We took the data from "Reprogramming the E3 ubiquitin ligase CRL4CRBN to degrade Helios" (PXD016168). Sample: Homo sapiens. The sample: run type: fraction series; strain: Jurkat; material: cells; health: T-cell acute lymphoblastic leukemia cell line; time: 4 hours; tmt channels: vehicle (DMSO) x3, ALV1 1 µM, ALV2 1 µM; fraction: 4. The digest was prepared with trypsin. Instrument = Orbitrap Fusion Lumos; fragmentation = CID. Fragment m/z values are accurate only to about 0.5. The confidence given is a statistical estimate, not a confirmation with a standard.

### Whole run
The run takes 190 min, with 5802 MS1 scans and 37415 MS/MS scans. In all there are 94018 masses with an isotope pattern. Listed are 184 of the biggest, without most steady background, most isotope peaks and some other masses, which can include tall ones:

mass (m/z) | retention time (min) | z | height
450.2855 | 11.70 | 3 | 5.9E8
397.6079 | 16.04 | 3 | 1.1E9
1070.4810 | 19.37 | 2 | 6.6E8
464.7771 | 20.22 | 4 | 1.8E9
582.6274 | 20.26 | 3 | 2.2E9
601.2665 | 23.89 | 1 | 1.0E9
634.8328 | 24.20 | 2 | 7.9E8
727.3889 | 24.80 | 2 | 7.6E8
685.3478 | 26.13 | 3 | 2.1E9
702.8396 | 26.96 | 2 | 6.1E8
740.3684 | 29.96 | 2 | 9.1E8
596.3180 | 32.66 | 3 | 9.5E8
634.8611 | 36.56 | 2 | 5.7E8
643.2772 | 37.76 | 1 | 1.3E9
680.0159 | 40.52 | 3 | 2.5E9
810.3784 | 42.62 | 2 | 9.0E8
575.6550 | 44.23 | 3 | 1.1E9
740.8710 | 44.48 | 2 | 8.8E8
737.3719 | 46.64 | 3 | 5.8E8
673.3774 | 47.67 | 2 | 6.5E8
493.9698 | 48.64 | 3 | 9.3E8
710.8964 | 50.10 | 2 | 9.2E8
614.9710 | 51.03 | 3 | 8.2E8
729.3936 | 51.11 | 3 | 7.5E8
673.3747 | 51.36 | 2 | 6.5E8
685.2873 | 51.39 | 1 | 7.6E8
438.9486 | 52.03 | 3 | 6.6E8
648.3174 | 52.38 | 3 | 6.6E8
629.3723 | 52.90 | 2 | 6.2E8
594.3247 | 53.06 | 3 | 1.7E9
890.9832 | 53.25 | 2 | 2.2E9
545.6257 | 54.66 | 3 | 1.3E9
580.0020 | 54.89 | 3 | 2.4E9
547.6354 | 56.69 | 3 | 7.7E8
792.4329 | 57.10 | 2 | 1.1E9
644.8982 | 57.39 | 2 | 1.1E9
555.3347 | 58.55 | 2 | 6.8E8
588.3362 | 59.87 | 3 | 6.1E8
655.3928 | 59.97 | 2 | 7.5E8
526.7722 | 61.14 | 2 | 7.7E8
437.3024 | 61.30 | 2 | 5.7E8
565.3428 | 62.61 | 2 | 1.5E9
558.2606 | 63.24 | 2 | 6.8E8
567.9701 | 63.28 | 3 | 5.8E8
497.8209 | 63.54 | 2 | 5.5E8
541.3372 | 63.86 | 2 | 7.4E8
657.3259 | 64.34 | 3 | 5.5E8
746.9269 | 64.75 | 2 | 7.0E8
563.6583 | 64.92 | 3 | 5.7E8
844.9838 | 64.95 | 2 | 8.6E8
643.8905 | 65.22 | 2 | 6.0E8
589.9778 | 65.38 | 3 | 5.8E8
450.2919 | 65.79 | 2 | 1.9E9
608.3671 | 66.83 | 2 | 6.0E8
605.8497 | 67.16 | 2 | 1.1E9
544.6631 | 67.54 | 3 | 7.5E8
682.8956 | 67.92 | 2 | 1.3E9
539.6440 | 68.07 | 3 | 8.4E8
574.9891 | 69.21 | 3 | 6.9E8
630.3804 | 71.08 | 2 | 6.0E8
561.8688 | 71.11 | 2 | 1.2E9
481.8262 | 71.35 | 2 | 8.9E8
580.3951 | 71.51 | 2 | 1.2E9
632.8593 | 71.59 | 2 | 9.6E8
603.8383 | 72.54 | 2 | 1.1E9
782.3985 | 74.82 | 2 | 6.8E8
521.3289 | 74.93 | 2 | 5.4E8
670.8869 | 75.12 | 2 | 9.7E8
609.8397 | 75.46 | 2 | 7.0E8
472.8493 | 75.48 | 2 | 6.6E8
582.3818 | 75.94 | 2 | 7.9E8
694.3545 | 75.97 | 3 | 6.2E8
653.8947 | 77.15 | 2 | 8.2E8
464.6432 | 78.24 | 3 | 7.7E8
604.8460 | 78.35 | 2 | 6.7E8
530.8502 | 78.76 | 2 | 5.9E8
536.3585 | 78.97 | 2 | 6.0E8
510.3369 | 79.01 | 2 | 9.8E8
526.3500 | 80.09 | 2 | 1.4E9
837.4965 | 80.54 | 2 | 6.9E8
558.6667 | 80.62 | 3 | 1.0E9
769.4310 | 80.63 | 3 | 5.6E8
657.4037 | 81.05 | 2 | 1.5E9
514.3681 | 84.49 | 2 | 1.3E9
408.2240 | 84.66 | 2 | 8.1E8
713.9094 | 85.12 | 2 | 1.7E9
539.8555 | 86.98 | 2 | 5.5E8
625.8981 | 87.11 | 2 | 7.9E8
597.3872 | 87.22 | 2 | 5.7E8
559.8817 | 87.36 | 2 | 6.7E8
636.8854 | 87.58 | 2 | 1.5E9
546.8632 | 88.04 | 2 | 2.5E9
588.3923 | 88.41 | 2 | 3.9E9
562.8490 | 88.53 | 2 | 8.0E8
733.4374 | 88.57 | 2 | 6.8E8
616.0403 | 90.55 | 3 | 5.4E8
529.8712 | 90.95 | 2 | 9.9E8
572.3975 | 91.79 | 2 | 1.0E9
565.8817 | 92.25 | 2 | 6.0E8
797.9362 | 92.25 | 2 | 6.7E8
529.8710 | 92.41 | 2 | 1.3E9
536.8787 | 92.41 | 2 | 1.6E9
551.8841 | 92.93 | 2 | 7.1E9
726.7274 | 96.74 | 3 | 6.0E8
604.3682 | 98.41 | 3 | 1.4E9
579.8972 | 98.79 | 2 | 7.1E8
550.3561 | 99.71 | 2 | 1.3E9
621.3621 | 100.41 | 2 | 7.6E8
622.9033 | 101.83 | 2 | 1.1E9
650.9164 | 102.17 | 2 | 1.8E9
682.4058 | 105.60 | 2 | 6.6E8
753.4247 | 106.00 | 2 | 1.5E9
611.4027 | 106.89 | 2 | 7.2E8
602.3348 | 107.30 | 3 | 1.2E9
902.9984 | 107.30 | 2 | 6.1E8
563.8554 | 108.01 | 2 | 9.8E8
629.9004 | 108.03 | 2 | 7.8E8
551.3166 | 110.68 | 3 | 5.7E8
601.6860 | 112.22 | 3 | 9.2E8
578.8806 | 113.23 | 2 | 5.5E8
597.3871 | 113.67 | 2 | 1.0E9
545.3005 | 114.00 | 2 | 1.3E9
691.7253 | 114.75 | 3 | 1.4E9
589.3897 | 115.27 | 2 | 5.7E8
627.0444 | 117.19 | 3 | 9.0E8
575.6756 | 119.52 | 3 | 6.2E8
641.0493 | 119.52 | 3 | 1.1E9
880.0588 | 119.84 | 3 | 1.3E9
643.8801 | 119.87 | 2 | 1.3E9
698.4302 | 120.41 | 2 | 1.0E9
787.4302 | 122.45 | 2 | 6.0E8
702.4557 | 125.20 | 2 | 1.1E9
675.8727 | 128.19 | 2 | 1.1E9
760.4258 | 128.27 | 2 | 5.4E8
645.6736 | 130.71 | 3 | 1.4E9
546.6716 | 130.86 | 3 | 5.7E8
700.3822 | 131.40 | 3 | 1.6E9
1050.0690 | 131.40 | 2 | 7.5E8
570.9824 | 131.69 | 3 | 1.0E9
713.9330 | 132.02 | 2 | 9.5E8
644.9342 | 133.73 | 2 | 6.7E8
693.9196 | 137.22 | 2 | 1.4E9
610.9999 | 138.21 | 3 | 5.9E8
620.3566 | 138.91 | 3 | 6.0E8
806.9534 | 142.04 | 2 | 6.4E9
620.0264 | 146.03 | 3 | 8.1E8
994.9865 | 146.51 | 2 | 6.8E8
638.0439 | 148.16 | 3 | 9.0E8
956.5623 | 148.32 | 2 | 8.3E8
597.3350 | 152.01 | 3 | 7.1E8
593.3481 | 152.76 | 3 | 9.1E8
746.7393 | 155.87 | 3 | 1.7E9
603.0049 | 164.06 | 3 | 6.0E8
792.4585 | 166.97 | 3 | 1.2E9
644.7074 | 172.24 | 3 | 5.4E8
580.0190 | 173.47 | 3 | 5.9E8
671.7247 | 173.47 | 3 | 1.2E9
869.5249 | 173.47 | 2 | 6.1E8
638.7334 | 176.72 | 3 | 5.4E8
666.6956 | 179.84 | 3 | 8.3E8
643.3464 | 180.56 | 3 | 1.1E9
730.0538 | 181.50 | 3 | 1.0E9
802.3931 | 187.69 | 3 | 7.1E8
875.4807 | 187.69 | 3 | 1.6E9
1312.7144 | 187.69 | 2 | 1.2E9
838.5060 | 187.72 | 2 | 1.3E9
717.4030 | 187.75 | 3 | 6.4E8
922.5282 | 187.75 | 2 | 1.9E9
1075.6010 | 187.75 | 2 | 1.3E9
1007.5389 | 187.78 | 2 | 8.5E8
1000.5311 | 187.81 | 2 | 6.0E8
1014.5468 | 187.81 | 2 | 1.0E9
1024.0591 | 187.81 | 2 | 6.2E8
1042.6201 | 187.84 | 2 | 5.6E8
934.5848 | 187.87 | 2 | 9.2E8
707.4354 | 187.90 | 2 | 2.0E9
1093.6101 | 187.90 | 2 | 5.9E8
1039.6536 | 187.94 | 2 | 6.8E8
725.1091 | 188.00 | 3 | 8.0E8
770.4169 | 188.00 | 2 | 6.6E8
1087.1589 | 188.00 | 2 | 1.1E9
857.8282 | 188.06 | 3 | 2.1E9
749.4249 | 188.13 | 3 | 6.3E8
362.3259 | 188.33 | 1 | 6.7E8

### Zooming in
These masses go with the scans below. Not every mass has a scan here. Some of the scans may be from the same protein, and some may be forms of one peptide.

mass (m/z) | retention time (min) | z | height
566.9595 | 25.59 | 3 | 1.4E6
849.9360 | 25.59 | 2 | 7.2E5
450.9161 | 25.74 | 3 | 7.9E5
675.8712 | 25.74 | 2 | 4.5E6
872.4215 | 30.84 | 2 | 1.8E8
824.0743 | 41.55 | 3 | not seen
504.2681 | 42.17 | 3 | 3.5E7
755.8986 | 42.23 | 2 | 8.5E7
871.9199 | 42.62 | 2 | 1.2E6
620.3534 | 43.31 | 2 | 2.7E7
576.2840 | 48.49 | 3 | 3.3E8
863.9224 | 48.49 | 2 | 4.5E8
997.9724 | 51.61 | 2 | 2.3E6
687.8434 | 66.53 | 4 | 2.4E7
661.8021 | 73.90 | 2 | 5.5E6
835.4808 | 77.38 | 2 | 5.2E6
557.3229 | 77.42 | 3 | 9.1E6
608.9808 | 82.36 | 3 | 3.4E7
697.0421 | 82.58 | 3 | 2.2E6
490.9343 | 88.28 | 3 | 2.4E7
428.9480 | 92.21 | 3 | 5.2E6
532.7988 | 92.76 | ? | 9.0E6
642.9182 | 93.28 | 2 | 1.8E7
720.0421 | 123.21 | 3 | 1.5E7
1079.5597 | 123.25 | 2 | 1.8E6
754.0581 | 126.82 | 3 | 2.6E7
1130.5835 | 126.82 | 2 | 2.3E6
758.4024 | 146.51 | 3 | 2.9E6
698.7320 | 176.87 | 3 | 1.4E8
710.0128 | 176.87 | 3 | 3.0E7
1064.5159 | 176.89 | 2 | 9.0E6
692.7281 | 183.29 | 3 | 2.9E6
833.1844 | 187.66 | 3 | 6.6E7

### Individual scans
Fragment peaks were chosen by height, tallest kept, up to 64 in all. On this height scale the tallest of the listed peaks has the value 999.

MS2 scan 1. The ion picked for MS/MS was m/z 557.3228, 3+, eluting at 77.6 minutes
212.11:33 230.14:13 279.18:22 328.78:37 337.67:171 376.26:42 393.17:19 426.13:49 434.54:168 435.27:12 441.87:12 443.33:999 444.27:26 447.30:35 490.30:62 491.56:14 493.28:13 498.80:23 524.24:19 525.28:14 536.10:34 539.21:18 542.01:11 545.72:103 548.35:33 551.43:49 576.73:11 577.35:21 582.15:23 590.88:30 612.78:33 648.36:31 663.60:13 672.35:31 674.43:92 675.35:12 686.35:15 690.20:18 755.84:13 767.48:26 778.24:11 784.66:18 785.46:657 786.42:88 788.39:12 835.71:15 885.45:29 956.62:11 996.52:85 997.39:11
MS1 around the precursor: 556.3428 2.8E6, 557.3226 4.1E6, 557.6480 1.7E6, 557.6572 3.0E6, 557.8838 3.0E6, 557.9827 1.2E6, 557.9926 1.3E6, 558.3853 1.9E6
Best candidate: [TMT6plex]-LAEEIPNPSNK[TMT6plex] (0.99)
Ions assigned: 376.26 -> y1, 490.30 -> y2, 577.35 -> y3, 674.43 -> y4, 337.67 -> y4++, 788.39 -> y5, 885.45 -> y6, 443.33 -> y6++, 672.35 -> b4, 785.46 -> b5, 996.52 -> b7, 498.80 -> b7++, 590.88 -> b9++, 767.48 -> b5-H2O, 434.54 -> y6-H2O++ or y6-NH3++, 551.43 -> parent-H2O+++, 675.35 -> y4 13C, 786.42 -> b5 13C, 997.39 -> b7 13C

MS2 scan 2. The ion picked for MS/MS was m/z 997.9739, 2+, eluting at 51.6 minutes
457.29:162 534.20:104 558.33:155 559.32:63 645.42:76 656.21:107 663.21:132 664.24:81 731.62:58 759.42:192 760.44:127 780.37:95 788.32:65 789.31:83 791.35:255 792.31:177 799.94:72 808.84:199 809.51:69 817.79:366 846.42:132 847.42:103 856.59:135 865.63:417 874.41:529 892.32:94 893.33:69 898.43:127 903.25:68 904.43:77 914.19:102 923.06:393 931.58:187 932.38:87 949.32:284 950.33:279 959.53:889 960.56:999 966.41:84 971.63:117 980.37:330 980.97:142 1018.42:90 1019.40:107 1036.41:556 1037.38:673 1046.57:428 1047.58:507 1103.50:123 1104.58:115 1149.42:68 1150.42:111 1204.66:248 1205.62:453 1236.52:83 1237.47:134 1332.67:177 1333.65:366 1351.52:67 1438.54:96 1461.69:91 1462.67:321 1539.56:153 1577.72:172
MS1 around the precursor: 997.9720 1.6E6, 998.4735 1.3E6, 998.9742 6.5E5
Best candidate: [TMT6plex]-QVTSNSLSGTQEDGLDD (0.99)
Ions assigned: 534.20 -> y5, 663.21 -> y6, 791.35 -> y7, 892.32 -> y8, 949.32 -> y9, 1036.41 -> y10, 1149.42 -> y11, 1236.52 -> y12, 457.29 -> b2, 558.33 -> b3, 645.42 -> b4, 759.42 -> b5, 846.42 -> b6, 959.53 -> b7, 1046.57 -> b8, 1103.50 -> b9, 1204.66 -> b10, 1332.67 -> b11, 1461.69 -> b12, 1018.42 -> y10-H2O, 1019.40 -> y10-NH3, 931.58 -> a7, 559.32 -> b3 13C

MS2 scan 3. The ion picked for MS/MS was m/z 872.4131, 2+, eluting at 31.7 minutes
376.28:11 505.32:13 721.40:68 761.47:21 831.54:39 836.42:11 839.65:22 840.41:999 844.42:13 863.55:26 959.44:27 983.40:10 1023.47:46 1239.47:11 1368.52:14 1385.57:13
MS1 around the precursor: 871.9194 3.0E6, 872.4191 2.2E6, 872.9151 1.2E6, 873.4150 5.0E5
Best candidate: [TMT6plex]-ESWEM[Oxidation]N[Deamidated]SEEK[TMT6plex] (0.90)
Ions assigned: 376.28 -> y1, 505.32 -> y2, 721.40 -> y4, 836.42 -> y5, 1385.57 -> y9, 761.47 -> b4, 1023.47 -> b6, 1239.47 -> b8, 1368.52 -> b9, 863.55 -> parent-H2O++

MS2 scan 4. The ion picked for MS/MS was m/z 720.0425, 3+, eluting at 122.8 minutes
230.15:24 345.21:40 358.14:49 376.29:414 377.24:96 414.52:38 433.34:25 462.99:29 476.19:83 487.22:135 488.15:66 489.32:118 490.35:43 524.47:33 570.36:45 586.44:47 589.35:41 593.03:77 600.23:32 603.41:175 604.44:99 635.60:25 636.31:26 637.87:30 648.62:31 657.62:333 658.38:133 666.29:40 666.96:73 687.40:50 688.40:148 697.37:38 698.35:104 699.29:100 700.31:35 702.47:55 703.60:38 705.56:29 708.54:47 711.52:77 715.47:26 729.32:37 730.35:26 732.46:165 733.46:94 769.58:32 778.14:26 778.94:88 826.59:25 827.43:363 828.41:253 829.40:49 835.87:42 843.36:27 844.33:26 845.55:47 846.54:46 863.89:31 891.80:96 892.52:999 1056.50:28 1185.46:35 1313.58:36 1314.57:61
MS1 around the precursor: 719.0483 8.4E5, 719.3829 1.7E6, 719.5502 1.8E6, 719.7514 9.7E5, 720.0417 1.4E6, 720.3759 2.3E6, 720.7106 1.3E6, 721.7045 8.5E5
Best candidate: [TMT6plex]-DPQQEPMEEIENLK[TMT6plex] (0.99)
Ions assigned: 376.29 -> y1, 489.32 -> y2, 603.41 -> y3, 732.46 -> y4, 845.55 -> y5, 666.29 -> y9++, 345.21 -> b1, 570.36 -> b3, 698.35 -> b4, 827.43 -> b5, 1313.58 -> b9, 657.62 -> b9++, 891.80 -> b13++, 586.44 -> y3-NH3, 715.47 -> y4-NH3, 377.24 -> y1 13C, 490.35 -> y2 13C, 733.46 -> y4 13C

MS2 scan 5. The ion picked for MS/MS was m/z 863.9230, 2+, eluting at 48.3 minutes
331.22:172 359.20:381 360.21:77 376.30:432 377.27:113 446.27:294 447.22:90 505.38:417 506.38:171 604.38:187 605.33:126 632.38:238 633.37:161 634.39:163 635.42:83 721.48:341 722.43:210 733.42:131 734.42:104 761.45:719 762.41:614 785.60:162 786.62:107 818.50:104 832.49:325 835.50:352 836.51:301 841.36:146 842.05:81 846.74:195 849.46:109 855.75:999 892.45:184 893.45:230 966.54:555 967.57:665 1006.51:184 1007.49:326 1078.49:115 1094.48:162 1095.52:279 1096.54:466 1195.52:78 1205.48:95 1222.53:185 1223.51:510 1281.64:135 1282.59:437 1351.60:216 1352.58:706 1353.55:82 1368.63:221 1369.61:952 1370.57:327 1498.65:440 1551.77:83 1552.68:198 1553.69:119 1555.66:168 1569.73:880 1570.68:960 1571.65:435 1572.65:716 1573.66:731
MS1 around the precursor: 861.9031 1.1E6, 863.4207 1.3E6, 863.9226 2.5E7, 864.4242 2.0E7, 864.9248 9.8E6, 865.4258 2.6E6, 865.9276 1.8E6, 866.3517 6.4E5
Against scan 3, this peptide measures about 16.98 Da lighter. Recurring here: that scan's b4, y1, y2 and y4. Shifted by that mass: that scan's b6 to 1006.51, b8 to 1222.53, b9 to 1351.60, y9 to 1368.63.
Best candidate: [TMT6plex]-ESWEMNSEEK[TMT6plex] (0.99)
Ions assigned: 376.30 -> y1, 505.38 -> y2, 634.39 -> y3, 721.48 -> y4, 835.50 -> y5, 966.54 -> y6, 1095.52 -> y7, 1281.64 -> y8, 1368.63 -> y9, 359.20 -> b1, 446.27 -> b2, 632.38 -> b3, 761.45 -> b4, 892.45 -> b5, 1006.51 -> b6, 1222.53 -> b8, 1351.60 -> b9, 818.50 -> y5-NH3, 1078.49 -> y7-NH3, 1205.48 -> b8-NH3, 331.22 -> a1, 604.38 -> a3, 733.42 -> a4, 360.21 -> b1 13C, 377.27 -> y1 13C, 447.22 -> b2 13C, 506.38 -> y2 13C, 635.42 -> y3 13C, 722.43 -> y4 13C

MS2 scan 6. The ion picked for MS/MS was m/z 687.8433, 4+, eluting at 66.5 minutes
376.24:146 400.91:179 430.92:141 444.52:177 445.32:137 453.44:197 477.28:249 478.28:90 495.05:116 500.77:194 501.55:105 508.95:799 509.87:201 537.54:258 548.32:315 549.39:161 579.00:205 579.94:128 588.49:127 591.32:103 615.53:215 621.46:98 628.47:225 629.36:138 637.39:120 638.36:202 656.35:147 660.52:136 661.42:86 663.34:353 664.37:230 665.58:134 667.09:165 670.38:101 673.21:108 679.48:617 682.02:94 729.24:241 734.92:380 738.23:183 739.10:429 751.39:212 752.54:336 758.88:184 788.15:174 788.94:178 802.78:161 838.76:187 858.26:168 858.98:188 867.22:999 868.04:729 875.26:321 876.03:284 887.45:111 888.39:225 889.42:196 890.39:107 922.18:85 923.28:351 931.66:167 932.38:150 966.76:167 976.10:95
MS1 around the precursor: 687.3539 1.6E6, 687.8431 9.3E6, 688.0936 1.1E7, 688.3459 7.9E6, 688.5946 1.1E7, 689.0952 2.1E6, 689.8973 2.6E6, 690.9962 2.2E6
Best candidate: [TMT6plex]-DFVC[Carbamidomethyl]HQGTVLSC[Carbamidomethyl]DISHDATK[TMT6plex] (0.99)
Ions assigned: 376.24 -> y1, 477.28 -> y2, 548.32 -> y3, 663.34 -> y4, 887.45 -> y6, 682.02 -> y10++, 788.15 -> y12++, 867.22 -> y14++, 591.32 -> b3, 751.39 -> b4, 888.39 -> b5, 508.95 -> b6++, 637.39 -> b9++, 875.26 -> b13++, 478.28 -> y2 13C

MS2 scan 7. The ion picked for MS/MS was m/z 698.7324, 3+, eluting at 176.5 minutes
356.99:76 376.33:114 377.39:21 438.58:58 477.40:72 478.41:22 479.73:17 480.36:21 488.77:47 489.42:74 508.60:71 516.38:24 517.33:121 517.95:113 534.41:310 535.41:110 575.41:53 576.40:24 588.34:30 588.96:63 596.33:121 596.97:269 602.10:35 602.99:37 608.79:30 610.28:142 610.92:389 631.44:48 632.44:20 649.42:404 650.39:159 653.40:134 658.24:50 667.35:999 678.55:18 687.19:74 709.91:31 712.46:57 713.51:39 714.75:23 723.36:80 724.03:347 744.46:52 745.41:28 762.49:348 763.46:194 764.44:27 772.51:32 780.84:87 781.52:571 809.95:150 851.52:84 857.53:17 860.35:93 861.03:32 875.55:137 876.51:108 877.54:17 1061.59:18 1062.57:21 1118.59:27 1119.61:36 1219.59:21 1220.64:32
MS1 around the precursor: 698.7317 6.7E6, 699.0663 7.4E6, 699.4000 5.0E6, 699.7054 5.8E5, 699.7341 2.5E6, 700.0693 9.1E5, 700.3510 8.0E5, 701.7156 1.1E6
Best candidate: [TMT6plex]-VFVHYTGWLLDGTK[TMT6plex] (0.99)
Ions assigned: 376.33 -> y1, 477.40 -> y2, 534.41 -> y3, 649.42 -> y4, 762.49 -> y5, 1061.59 -> y7, 1118.59 -> y8, 575.41 -> b3, 712.46 -> b4, 667.35 -> b9++, 723.36 -> b10++, 780.84 -> b11++, 860.35 -> b13++, 516.38 -> y3-H2O, 631.44 -> y4-H2O, 744.46 -> y5-H2O, 517.33 -> b7++ or y3-NH3, 610.28 -> b8++ or y9++, 875.55 -> y6 or b5, 377.39 -> y1 13C, 478.41 -> y2 13C, 535.41 -> y3 13C, 576.40 -> b3 13C, 650.39 -> y4 13C, 745.41 -> y5-H2O 13C, 763.46 -> y5 13C

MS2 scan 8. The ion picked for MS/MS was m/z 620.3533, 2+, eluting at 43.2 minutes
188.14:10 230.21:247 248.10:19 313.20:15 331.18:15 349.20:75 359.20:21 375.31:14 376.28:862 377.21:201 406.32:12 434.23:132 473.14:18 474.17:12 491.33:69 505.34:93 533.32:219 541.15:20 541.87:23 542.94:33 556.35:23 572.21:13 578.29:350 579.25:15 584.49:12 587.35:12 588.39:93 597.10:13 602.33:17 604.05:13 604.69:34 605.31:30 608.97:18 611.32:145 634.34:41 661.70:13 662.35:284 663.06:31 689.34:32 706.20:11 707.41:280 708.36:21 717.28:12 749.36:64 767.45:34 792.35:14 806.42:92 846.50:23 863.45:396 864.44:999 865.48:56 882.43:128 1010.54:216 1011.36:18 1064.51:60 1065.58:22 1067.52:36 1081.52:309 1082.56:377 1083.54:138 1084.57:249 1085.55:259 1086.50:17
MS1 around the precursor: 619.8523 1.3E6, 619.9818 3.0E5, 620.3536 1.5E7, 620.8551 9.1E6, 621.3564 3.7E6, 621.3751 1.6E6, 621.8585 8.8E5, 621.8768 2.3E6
Best candidate: [TMT6plex]-FGVESDK[TMT6plex] (0.99)
Ions assigned: 376.28 -> y1, 491.33 -> y2, 578.29 -> y3, 707.41 -> y4, 806.42 -> y5, 863.45 -> y6, 377.21 -> b1, 434.23 -> b2, 533.32 -> b3, 662.35 -> b4, 749.36 -> b5, 864.44 -> b6, 359.20 -> y1-NH3, 689.34 -> y4-H2O, 349.20 -> a1, 505.34 -> a3, 634.34 -> a4, 611.32 -> parent-H2O++, 579.25 -> y3 13C, 708.36 -> y4 13C, 865.48 -> b6 13C

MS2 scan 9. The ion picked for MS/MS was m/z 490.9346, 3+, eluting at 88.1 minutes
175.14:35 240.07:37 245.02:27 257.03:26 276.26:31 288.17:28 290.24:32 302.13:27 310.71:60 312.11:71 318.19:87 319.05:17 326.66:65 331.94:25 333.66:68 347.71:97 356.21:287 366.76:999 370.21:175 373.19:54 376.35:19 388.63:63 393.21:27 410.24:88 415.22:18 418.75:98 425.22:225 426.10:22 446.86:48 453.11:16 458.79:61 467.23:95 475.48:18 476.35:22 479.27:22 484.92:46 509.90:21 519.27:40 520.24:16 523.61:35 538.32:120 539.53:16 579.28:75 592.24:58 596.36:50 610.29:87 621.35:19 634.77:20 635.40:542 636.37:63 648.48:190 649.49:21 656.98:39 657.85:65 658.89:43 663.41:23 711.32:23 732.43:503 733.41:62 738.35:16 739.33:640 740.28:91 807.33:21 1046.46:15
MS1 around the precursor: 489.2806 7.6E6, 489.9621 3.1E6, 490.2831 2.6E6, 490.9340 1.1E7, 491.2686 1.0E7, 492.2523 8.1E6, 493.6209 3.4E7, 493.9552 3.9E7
Best candidate: [TMT6plex]-YWC[Carbamidomethyl]PPLLHR (0.99)
Ions assigned: 175.14 -> y1, 312.11 -> y2, 425.22 -> y3, 538.32 -> y4, 635.40 -> y5, 318.19 -> y5++, 732.43 -> y6, 366.76 -> y6++, 446.86 -> y7++, 393.21 -> b1, 579.28 -> b2, 739.33 -> b3, 370.21 -> b3++, 418.75 -> b4++, 467.23 -> b5++, 1046.46 -> b6, 711.32 -> a3, 426.10 -> y3 13C, 636.37 -> y5 13C, 733.41 -> y6 13C, 740.28 -> b3 13C

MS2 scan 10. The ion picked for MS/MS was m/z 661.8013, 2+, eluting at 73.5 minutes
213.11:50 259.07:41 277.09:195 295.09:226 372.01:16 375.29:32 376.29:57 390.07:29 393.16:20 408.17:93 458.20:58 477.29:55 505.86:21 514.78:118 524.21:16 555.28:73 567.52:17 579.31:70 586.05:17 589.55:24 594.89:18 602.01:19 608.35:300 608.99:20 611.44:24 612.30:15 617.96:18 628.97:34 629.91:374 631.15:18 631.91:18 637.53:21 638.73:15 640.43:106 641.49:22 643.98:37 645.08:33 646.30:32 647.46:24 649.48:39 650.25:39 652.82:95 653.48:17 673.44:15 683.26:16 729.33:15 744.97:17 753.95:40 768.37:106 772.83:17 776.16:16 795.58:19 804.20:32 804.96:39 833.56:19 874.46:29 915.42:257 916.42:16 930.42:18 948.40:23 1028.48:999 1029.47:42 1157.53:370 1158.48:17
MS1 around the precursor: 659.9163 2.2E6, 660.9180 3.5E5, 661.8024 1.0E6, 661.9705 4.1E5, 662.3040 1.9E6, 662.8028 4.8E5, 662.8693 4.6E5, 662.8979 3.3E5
Best candidate: [TMT6plex]-YSC[Carbamidomethyl]QFIEM[Oxidation] (0.99)
Ions assigned: 295.09 -> y2, 408.17 -> y3, 555.28 -> y4, 393.16 -> b1, 640.43 -> b3, 768.37 -> b4, 915.42 -> b5, 1028.48 -> b6, 1157.53 -> b7, 277.09 -> y2-H2O, 390.07 -> y3-H2O, 652.82 -> parent-H2O++, 641.49 -> b3 13C, 916.42 -> b5 13C, 1029.47 -> b6 13C, 1158.48 -> b7 13C

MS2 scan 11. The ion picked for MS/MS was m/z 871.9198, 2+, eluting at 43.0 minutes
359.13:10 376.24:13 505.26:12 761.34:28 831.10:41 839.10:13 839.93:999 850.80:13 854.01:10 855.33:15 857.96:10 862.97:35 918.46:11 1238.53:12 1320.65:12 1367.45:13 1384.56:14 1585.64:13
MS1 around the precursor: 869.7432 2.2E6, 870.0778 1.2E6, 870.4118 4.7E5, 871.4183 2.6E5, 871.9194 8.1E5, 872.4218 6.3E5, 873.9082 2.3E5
Relative to scan 3, the neutral mass is about 0.99 Da lighter. Shared peaks include scan 3's b4, y1 and y2.
Best candidate: [TMT6plex]-ESWEM[Oxidation]NSEEK[TMT6plex] (0.90)
Ions assigned: 376.24 -> y1, 505.26 -> y2, 761.34 -> b4, 1238.53 -> b8, 862.97 -> parent-H2O++

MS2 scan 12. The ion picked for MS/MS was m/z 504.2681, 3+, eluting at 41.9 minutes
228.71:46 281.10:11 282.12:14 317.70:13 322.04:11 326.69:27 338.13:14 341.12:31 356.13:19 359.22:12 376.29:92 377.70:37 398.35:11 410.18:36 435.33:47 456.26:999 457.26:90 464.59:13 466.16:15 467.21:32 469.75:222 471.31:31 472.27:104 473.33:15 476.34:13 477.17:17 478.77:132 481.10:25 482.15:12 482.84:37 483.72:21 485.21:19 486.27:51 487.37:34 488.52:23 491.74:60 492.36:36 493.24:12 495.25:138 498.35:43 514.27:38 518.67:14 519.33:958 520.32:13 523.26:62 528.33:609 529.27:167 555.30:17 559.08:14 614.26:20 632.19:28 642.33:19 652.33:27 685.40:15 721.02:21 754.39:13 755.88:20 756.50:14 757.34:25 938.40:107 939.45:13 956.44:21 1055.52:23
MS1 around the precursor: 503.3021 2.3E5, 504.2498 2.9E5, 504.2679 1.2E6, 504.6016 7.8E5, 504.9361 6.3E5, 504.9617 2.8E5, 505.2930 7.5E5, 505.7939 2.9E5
Best candidate: [TMT6plex]-PAMPQDSVPSPR (0.99)
Ions assigned: 456.26 -> y4, 228.71 -> y4++, 757.34 -> y7, 491.74 -> y9++, 435.33 -> b6++, 956.44 -> b7, 478.77 -> b7++, 1055.52 -> b8, 528.33 -> b8++, 341.12 -> y3-H2O, 482.84 -> y9-H2O++, 938.40 -> b7-H2O, 469.75 -> b7-H2O++, 519.33 -> b8-H2O++, 498.35 -> parent-H2O+++, 457.26 -> y4 13C, 939.45 -> b7-H2O 13C

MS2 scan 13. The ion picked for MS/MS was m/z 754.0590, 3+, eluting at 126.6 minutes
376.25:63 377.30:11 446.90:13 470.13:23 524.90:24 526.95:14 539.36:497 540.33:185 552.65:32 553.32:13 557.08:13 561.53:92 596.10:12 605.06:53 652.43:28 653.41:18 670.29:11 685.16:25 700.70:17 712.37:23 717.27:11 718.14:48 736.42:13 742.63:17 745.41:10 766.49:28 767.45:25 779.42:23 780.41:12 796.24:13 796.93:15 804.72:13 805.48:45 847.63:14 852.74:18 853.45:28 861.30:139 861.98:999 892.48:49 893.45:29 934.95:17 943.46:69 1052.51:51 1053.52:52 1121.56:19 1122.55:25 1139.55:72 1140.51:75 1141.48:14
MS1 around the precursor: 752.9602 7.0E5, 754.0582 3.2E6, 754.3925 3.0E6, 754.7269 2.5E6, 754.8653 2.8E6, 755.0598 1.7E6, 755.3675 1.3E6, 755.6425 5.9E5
Best candidate: [TMT6plex]-ITGDYLC[Carbamidomethyl]SPEENIYK[TMT6plex] (0.99)
Ions assigned: 376.25 -> y1, 539.36 -> y2, 652.43 -> y3, 766.49 -> y4, 561.53 -> y7++, 605.06 -> y8++, 779.42 -> b5, 892.48 -> b6, 1052.51 -> b7, 1139.55 -> b8, 861.30 -> b13++, 377.30 -> y1 13C, 540.33 -> y2 13C, 780.41 -> b5 13C, 893.45 -> b6 13C

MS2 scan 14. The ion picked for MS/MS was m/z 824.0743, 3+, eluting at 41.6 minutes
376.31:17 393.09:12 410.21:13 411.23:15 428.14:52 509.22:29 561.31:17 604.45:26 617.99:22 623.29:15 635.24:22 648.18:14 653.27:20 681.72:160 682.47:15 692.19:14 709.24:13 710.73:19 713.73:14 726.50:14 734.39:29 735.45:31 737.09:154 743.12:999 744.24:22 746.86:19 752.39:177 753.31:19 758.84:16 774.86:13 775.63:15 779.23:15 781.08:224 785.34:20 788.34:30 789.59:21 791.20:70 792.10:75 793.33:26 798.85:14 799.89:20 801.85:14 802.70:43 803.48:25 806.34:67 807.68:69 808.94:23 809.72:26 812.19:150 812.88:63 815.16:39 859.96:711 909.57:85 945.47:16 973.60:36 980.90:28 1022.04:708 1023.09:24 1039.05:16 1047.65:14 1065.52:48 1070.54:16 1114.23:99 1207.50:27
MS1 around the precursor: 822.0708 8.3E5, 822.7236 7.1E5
Best candidate: [Acetyl]-SNPSPQVPEEEASTSVC[Carbamidomethyl]RPK[TMT6plex] (0.99)
Ions assigned: 617.99 -> y9++, 859.96 -> y13++, 909.57 -> y14++, 973.60 -> y15++, 1022.04 -> y16++, 681.72 -> y16+++, 1065.52 -> y17++, 1114.23 -> y18++, 743.12 -> y18+++, 781.08 -> y19+++, 428.14 -> b4, 653.27 -> b6, 752.39 -> b7, 792.10 -> b15++, 737.09 -> y18-H2O+++, 635.24 -> b6-H2O, 734.39 -> b7-H2O, 753.31 -> b7 13C

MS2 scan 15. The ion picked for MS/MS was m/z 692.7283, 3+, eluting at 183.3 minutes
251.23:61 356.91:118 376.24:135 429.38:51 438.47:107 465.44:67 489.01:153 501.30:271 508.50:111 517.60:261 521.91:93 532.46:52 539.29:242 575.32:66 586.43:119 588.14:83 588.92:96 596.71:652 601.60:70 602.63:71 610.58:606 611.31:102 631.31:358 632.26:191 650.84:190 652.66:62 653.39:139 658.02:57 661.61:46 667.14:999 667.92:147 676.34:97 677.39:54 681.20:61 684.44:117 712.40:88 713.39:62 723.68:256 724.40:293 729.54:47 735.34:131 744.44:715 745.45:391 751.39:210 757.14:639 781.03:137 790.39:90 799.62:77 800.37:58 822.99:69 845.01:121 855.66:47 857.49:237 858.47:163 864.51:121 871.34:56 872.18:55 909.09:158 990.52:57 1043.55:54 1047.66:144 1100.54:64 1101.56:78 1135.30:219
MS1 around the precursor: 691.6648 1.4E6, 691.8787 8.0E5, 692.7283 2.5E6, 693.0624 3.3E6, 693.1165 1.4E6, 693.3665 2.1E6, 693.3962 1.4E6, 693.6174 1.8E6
Against scan 7, the neutral mass is about 18.01 Da lighter. The peaks in common include that scan's b3, b4, b9++, b10++, b11++ and y1. Moved by the same mass: scan 7's y4 to 631.31, y5 to 744.44, y7 to 1043.55, y8 to 1100.54.
Best candidate: [TMT6plex]-VFVHYTGWLLDGT[Dehydrated]K[TMT6plex] (0.55); else [TMT6plex]-VFVHYTGWLLD[Dehydrated]GTK[TMT6plex] (0.30)
Same sequence; the site is what is uncertain.
Ions assigned, taking the likeliest candidate: 376.24 -> y1, 631.31 -> y4, 744.44 -> y5, 857.49 -> y6, 1043.55 -> y7, 1100.54 -> y8, 751.39 -> y11++, 501.30 -> y11+++, 575.32 -> b3, 712.40 -> b4, 356.91 -> b4++, 438.47 -> b5++, 489.01 -> b6++, 517.60 -> b7++, 610.58 -> b8++, 667.14 -> b9++, 723.68 -> b10++, 781.03 -> b11++, 508.50 -> b7-H2O++, 658.02 -> b9-H2O++, 684.44 -> a4, 632.26 -> y4 13C, 745.45 -> y5 13C, 858.47 -> y6 13C

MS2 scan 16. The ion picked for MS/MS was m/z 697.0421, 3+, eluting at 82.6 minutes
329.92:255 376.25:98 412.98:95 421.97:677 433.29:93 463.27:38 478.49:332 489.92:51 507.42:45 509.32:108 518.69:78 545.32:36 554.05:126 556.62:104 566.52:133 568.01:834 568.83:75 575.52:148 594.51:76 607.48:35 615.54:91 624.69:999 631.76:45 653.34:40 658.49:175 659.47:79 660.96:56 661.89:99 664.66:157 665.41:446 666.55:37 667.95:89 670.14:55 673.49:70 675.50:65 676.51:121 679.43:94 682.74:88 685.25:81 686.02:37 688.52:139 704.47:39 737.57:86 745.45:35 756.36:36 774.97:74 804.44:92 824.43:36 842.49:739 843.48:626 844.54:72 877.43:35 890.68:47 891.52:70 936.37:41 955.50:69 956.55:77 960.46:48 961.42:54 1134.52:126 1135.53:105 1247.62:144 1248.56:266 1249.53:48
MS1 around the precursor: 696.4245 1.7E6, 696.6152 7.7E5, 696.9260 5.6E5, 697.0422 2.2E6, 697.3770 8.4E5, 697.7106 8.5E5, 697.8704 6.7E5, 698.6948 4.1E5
Best candidate: [TMT6plex]-GAPSS[Phospho]PATGVLPSPQGK[TMT6plex] (0.75); else [TMT6plex]-GAPS[Phospho]SPATGVLPSPQGK[TMT6plex] (0.20)
Same sequence; the site is what is uncertain.
Ions assigned, taking the likeliest candidate: 376.25 -> y1, 433.29 -> y2, 658.49 -> y4, 329.92 -> y4++, 745.45 -> y5, 842.49 -> y6, 421.97 -> y6++, 955.50 -> y7, 478.49 -> y7++, 556.62 -> y9++, 877.43 -> b7, 489.92 -> b8++, 1134.52 -> b10, 568.01 -> b10++, 1247.62 -> b11, 624.69 -> b11++, 824.43 -> y6-H2O, 960.46 -> b8-H2O, 509.32 -> b9-H2O++, 575.52 -> b11-H3PO4++, 615.54 -> b11-H2O++, 664.66 -> parent-H3PO4+++, 659.47 -> y4 13C, 1135.53 -> b10 13C

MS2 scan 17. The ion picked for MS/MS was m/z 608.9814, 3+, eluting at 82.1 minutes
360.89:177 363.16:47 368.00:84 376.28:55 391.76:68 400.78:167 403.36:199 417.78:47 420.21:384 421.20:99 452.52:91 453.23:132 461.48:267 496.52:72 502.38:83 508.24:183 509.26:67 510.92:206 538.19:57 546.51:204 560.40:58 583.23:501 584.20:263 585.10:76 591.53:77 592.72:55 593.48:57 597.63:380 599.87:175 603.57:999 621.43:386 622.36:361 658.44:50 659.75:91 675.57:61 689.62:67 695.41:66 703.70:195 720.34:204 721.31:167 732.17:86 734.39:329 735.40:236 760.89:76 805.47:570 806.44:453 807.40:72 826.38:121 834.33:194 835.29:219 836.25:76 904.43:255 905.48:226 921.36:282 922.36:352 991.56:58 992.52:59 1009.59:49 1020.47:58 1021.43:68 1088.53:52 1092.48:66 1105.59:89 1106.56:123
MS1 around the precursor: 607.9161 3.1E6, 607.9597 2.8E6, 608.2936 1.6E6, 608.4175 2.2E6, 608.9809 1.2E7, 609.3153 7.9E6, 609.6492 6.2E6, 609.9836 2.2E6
Best candidate: [TMT6plex]-YDLIAVSNHYGGMR (0.99)
Ions assigned: 363.16 -> y3, 420.21 -> y4, 583.23 -> y5, 720.34 -> y6, 360.89 -> y6++, 834.33 -> y7, 417.78 -> y7++, 921.36 -> y8, 461.48 -> y8++, 1020.47 -> y9, 510.92 -> y9++, 546.51 -> y10++, 659.75 -> y12++, 508.24 -> b2, 621.43 -> b3, 734.39 -> b4, 805.47 -> b5, 403.36 -> b5++, 904.43 -> b6, 991.56 -> b7, 1105.59 -> b8, 703.70 -> b10++, 732.17 -> b11++, 826.38 -> b13++, 1088.53 -> b8-NH3, 421.20 -> y4 13C, 509.26 -> b2 13C

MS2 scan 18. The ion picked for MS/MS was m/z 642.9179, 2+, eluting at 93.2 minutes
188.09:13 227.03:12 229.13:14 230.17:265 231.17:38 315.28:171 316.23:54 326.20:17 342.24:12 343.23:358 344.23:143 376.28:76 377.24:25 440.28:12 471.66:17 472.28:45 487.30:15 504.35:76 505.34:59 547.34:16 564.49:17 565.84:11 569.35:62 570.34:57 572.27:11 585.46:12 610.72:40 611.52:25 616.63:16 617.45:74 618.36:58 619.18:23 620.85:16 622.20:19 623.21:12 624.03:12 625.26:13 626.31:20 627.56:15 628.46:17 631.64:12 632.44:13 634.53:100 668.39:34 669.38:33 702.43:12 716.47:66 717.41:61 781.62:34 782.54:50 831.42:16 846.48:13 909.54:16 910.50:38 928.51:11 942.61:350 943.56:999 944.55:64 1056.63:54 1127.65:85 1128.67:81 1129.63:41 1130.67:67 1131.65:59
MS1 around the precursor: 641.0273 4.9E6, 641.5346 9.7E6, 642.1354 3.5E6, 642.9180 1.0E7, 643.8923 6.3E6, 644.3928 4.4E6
Best candidate: [TMT6plex]-LPEVIQK[TMT6plex] (0.99)
Ions assigned: 376.28 -> y1, 504.35 -> y2, 617.45 -> y3, 716.47 -> y4, 942.61 -> y6, 343.23 -> b1, 569.35 -> b3, 668.39 -> b4, 781.62 -> b5, 315.28 -> a1, 377.24 -> y1 13C

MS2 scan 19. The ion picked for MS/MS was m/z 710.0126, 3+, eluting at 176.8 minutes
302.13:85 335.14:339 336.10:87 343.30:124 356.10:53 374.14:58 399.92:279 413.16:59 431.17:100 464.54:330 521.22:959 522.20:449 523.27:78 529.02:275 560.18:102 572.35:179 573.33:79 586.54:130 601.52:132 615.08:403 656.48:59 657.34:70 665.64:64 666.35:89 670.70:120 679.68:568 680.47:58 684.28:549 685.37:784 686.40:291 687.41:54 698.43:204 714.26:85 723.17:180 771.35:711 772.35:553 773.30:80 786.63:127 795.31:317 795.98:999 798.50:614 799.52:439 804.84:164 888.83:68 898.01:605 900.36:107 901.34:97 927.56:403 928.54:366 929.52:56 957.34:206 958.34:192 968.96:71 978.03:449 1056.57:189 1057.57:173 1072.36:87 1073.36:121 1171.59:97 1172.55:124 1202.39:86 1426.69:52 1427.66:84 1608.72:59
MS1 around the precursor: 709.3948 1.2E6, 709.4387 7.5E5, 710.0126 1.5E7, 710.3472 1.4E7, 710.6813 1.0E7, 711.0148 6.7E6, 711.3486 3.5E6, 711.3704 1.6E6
Best candidate: [TMT6plex]-ITQLLEEDGESYWC[Carbamidomethyl]R (0.99)
Ions assigned: 335.14 -> y2, 521.22 -> y3, 684.28 -> y4, 771.35 -> y5, 900.36 -> y6, 957.34 -> y7, 1072.36 -> y8, 601.52 -> y9++, 665.64 -> y10++, 343.30 -> b1, 572.35 -> b3, 685.37 -> b4, 798.50 -> b5, 399.92 -> b5++, 927.56 -> b6, 1056.57 -> b7, 529.02 -> b7++, 1171.59 -> b8, 586.54 -> b8++, 615.08 -> b9++, 679.68 -> b10++, 723.17 -> b11++, 804.84 -> b12++, 1426.69 -> b11-H2O, 1427.66 -> b11-NH3, 795.31 -> b12-H2O++, 522.20 -> y3 13C, 573.33 -> b3 13C, 686.40 -> b4 13C

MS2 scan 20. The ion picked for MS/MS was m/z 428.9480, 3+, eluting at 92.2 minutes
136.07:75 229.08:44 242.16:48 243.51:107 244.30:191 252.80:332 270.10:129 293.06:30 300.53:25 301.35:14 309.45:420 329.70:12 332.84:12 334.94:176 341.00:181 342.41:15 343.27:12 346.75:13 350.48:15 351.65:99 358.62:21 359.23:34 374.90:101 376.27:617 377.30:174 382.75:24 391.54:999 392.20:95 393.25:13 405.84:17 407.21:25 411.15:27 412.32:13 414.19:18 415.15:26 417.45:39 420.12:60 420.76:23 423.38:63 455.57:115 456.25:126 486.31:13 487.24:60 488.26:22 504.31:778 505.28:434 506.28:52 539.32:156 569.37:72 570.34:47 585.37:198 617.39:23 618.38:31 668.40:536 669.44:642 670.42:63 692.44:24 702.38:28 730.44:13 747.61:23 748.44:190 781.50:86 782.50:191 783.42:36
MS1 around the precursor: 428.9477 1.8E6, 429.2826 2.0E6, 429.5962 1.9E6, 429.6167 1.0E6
The same neutral mass as scan 18, in a different charge state. The peaks in common include scan 18's b3, b4, b5, y1, y2 and y3.
Best candidate: [TMT6plex]-LPEVIQK[TMT6plex] (0.99)
Ions assigned: 376.27 -> y1, 504.31 -> y2, 252.80 -> y2++, 617.39 -> y3, 309.45 -> y3++, 569.37 -> b3, 668.40 -> b4, 334.94 -> b4++, 781.50 -> b5, 391.54 -> b5++, 455.57 -> b6++, 377.30 -> y1 13C

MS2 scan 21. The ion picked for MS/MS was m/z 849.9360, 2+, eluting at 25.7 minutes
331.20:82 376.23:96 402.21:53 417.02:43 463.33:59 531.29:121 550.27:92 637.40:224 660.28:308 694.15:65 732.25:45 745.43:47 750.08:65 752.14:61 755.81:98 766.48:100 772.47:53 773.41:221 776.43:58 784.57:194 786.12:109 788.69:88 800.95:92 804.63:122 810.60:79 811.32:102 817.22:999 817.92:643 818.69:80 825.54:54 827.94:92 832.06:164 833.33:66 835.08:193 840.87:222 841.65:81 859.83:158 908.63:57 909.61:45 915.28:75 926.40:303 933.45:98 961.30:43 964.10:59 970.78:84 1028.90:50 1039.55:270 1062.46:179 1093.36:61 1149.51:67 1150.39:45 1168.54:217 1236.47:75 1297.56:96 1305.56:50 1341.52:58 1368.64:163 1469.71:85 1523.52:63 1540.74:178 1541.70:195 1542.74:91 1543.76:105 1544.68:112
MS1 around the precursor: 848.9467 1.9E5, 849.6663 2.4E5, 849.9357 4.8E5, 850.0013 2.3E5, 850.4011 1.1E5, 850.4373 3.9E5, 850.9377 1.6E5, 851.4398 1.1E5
Best candidate: [TMT6plex]-TAEEIC[Carbamidomethyl]ESSSK[TMT6plex] (0.99)
Ions assigned: 376.23 -> y1, 463.33 -> y2, 550.27 -> y3, 637.40 -> y4, 766.48 -> y5, 926.40 -> y6, 1039.55 -> y7, 1168.54 -> y8, 1297.56 -> y9, 1368.64 -> y10, 331.20 -> b1, 402.21 -> b2, 531.29 -> b3, 660.28 -> b4, 773.41 -> b5, 933.45 -> b6, 1062.46 -> b7, 1149.51 -> b8, 1236.47 -> b9, 1305.56 -> b10-H2O, 745.43 -> a5, 840.87 -> parent-H2O++, 1150.39 -> b8 13C

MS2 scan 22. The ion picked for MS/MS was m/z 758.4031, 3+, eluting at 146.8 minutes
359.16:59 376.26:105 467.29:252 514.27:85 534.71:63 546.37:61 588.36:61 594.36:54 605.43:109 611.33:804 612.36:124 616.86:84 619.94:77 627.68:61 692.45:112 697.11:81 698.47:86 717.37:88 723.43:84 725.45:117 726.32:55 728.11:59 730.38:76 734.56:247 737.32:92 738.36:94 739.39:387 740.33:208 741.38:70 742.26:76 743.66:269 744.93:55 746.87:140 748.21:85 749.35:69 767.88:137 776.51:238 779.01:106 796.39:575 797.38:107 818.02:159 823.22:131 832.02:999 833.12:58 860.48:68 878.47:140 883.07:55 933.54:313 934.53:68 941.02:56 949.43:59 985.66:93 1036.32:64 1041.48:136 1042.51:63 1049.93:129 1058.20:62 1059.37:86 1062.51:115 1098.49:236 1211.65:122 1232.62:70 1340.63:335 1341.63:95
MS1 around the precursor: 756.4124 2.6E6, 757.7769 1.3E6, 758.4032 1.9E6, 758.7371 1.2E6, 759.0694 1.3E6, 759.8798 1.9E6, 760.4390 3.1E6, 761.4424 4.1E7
Best candidate: [TMT6plex]-YLVSWYGLEHGQPPIER (0.99)
Ions assigned: 514.27 -> y4, 611.33 -> y5, 739.39 -> y6, 796.39 -> y7, 933.54 -> y8, 467.29 -> y8++, 1062.51 -> y9, 1232.62 -> y11, 616.86 -> y11++, 698.47 -> y12++, 941.02 -> y16++, 627.68 -> y16+++, 605.43 -> b3, 692.45 -> b4, 878.47 -> b5, 1098.49 -> b7, 1211.65 -> b8, 1340.63 -> b9, 767.88 -> b11++, 832.02 -> b12++, 985.66 -> b15++, 1049.93 -> b16++, 594.36 -> y5-NH3, 860.48 -> b5-H2O, 730.38 -> b10-H2O++, 612.36 -> y5 13C, 740.33 -> y6 13C, 797.38 -> y7 13C, 934.53 -> y8 13C, 1341.63 -> b9 13C

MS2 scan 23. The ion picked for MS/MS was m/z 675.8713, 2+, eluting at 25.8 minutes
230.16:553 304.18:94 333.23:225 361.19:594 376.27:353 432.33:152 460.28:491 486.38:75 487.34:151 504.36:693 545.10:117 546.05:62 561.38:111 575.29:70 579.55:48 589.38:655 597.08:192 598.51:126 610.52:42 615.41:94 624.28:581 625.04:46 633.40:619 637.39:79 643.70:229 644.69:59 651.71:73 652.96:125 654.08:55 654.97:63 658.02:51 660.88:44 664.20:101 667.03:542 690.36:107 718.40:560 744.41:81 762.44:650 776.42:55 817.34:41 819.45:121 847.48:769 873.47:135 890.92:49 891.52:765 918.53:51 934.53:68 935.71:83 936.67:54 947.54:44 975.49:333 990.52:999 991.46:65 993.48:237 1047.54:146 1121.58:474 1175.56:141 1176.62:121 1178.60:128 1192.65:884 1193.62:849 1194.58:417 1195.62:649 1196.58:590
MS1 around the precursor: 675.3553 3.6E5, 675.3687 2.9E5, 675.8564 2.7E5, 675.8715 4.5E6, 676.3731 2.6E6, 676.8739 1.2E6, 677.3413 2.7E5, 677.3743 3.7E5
Best candidate: [TMT6plex]-MVEEEQK[TMT6plex] (0.99)
Ions assigned: 376.27 -> y1, 504.36 -> y2, 633.40 -> y3, 762.44 -> y4, 891.52 -> y5, 990.52 -> y6, 361.19 -> b1, 460.28 -> b2, 589.38 -> b3, 718.40 -> b4, 847.48 -> b5, 975.49 -> b6, 486.38 -> y2-H2O, 487.34 -> y2-NH3, 615.41 -> y3-H2O, 744.41 -> y4-H2O, 873.47 -> y5-H2O, 333.23 -> a1, 432.33 -> a2, 561.38 -> a3, 690.36 -> a4, 819.45 -> a5, 947.54 -> a6, 667.03 -> parent-H2O++, 991.46 -> y6 13C

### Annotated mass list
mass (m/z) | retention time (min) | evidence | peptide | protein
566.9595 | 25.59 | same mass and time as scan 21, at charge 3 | [TMT6plex]-TAEEIC[Carbamidomethyl]ESSSK[TMT6plex] | GTPBP2
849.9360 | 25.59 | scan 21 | [TMT6plex]-TAEEIC[Carbamidomethyl]ESSSK[TMT6plex] | GTPBP2
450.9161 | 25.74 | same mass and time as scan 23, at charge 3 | [TMT6plex]-MVEEEQK[TMT6plex] | PCM1
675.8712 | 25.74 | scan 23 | [TMT6plex]-MVEEEQK[TMT6plex] | PCM1
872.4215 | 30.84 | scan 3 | [TMT6plex]-ESWEM[Oxidation]N[Deamidated]SEEK[TMT6plex] | FKBP4
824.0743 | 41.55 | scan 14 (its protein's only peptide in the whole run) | [Acetyl]-SNPSPQVPEEEASTSVC[Carbamidomethyl]RPK[TMT6plex] | NFKBIL1 (rests on one peptide)
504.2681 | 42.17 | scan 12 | [TMT6plex]-PAMPQDSVPSPR | ACLY
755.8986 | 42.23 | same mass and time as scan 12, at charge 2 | [TMT6plex]-PAMPQDSVPSPR | ACLY
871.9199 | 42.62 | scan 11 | [TMT6plex]-ESWEM[Oxidation]NSEEK[TMT6plex] | FKBP4
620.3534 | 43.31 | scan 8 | [TMT6plex]-FGVESDK[TMT6plex] | PCM1
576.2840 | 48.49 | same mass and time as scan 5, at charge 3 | [TMT6plex]-ESWEMNSEEK[TMT6plex] | FKBP4
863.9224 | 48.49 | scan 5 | [TMT6plex]-ESWEMNSEEK[TMT6plex] | FKBP4
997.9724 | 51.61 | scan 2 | [TMT6plex]-QVTSNSLSGTQEDGLDD | LRPAP1
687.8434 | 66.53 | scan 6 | [TMT6plex]-DFVC[Carbamidomethyl]HQGTVLSC[Carbamidomethyl]DISHDATK[TMT6plex] | APAF1
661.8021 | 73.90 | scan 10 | [TMT6plex]-YSC[Carbamidomethyl]QFIEM[Oxidation] | ACLY
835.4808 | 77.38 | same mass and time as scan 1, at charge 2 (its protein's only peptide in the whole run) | [TMT6plex]-LAEEIPNPSNK[TMT6plex] | IPO13 (rests on one peptide)
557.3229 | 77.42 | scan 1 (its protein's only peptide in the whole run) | [TMT6plex]-LAEEIPNPSNK[TMT6plex] | IPO13 (rests on one peptide)
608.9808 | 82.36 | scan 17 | [TMT6plex]-YDLIAVSNHYGGMR | USP11
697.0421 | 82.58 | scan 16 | [TMT6plex]-GAPSS[Phospho]PATGVLPSPQGK[TMT6plex] (site uncertain) | NUP188
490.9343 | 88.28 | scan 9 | [TMT6plex]-YWC[Carbamidomethyl]PPLLHR | NUP188
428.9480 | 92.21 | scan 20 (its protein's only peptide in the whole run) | [TMT6plex]-LPEVIQK[TMT6plex] | RCOR1 (rests on one peptide)
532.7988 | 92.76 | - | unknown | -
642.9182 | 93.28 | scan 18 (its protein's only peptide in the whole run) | [TMT6plex]-LPEVIQK[TMT6plex] | RCOR1 (rests on one peptide)
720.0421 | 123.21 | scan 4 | [TMT6plex]-DPQQEPMEEIENLK[TMT6plex] | PCM1
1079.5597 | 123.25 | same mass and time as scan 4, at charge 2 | [TMT6plex]-DPQQEPMEEIENLK[TMT6plex] | PCM1
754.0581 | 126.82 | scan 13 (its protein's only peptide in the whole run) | [TMT6plex]-ITGDYLC[Carbamidomethyl]SPEENIYK[TMT6plex] | UNC119 (rests on one peptide)
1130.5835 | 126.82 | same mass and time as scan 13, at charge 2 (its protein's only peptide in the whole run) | [TMT6plex]-ITGDYLC[Carbamidomethyl]SPEENIYK[TMT6plex] | UNC119 (rests on one peptide)
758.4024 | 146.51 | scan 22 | [TMT6plex]-YLVSWYGLEHGQPPIER | USP11
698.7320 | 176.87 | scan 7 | [TMT6plex]-VFVHYTGWLLDGTK[TMT6plex] | FKBP4
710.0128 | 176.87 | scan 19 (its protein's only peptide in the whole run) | [TMT6plex]-ITQLLEEDGESYWC[Carbamidomethyl]R | EMB (rests on one peptide)
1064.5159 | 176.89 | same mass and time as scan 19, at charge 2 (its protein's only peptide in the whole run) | [TMT6plex]-ITQLLEEDGESYWC[Carbamidomethyl]R | EMB (rests on one peptide)
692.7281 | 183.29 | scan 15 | [TMT6plex]-VFVHYTGWLLDGT[Dehydrated]K[TMT6plex] (site uncertain) | FKBP4
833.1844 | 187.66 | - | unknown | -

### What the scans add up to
- Scans 3, 5, 7, 11 and 15: 2 peptides of Peptidyl-prolyl cis-trans isomerase FKBP4 (FKBP4, Q02790). These scans cover residues 53-66 and 257-266 of its 459 residues.
- Scans 4, 8 and 23: 3 peptides of Pericentriolar material 1 protein (PCM1, Q15154). These scans cover residues 52-58, 264-277 and 1985-1991 of its 2024 residues.
- Scans 9 and 16: 2 peptides of Nucleoporin NUP188 (NUP188, Q5SRE5). These scans cover residues 974-982 and 1705-1721 of its 1749 residues.
- Scans 10 and 12: 2 peptides of ATP-citrate synthase (ACLY, P53396). These scans cover residues 472-483 and 885-892 of its 1101 residues.
- Scans 17 and 22: 2 peptides of Ubiquitin carboxyl-terminal hydrolase 11 (USP11, P51784). These scans cover residues 165-181 and 872-885 of its 963 residues.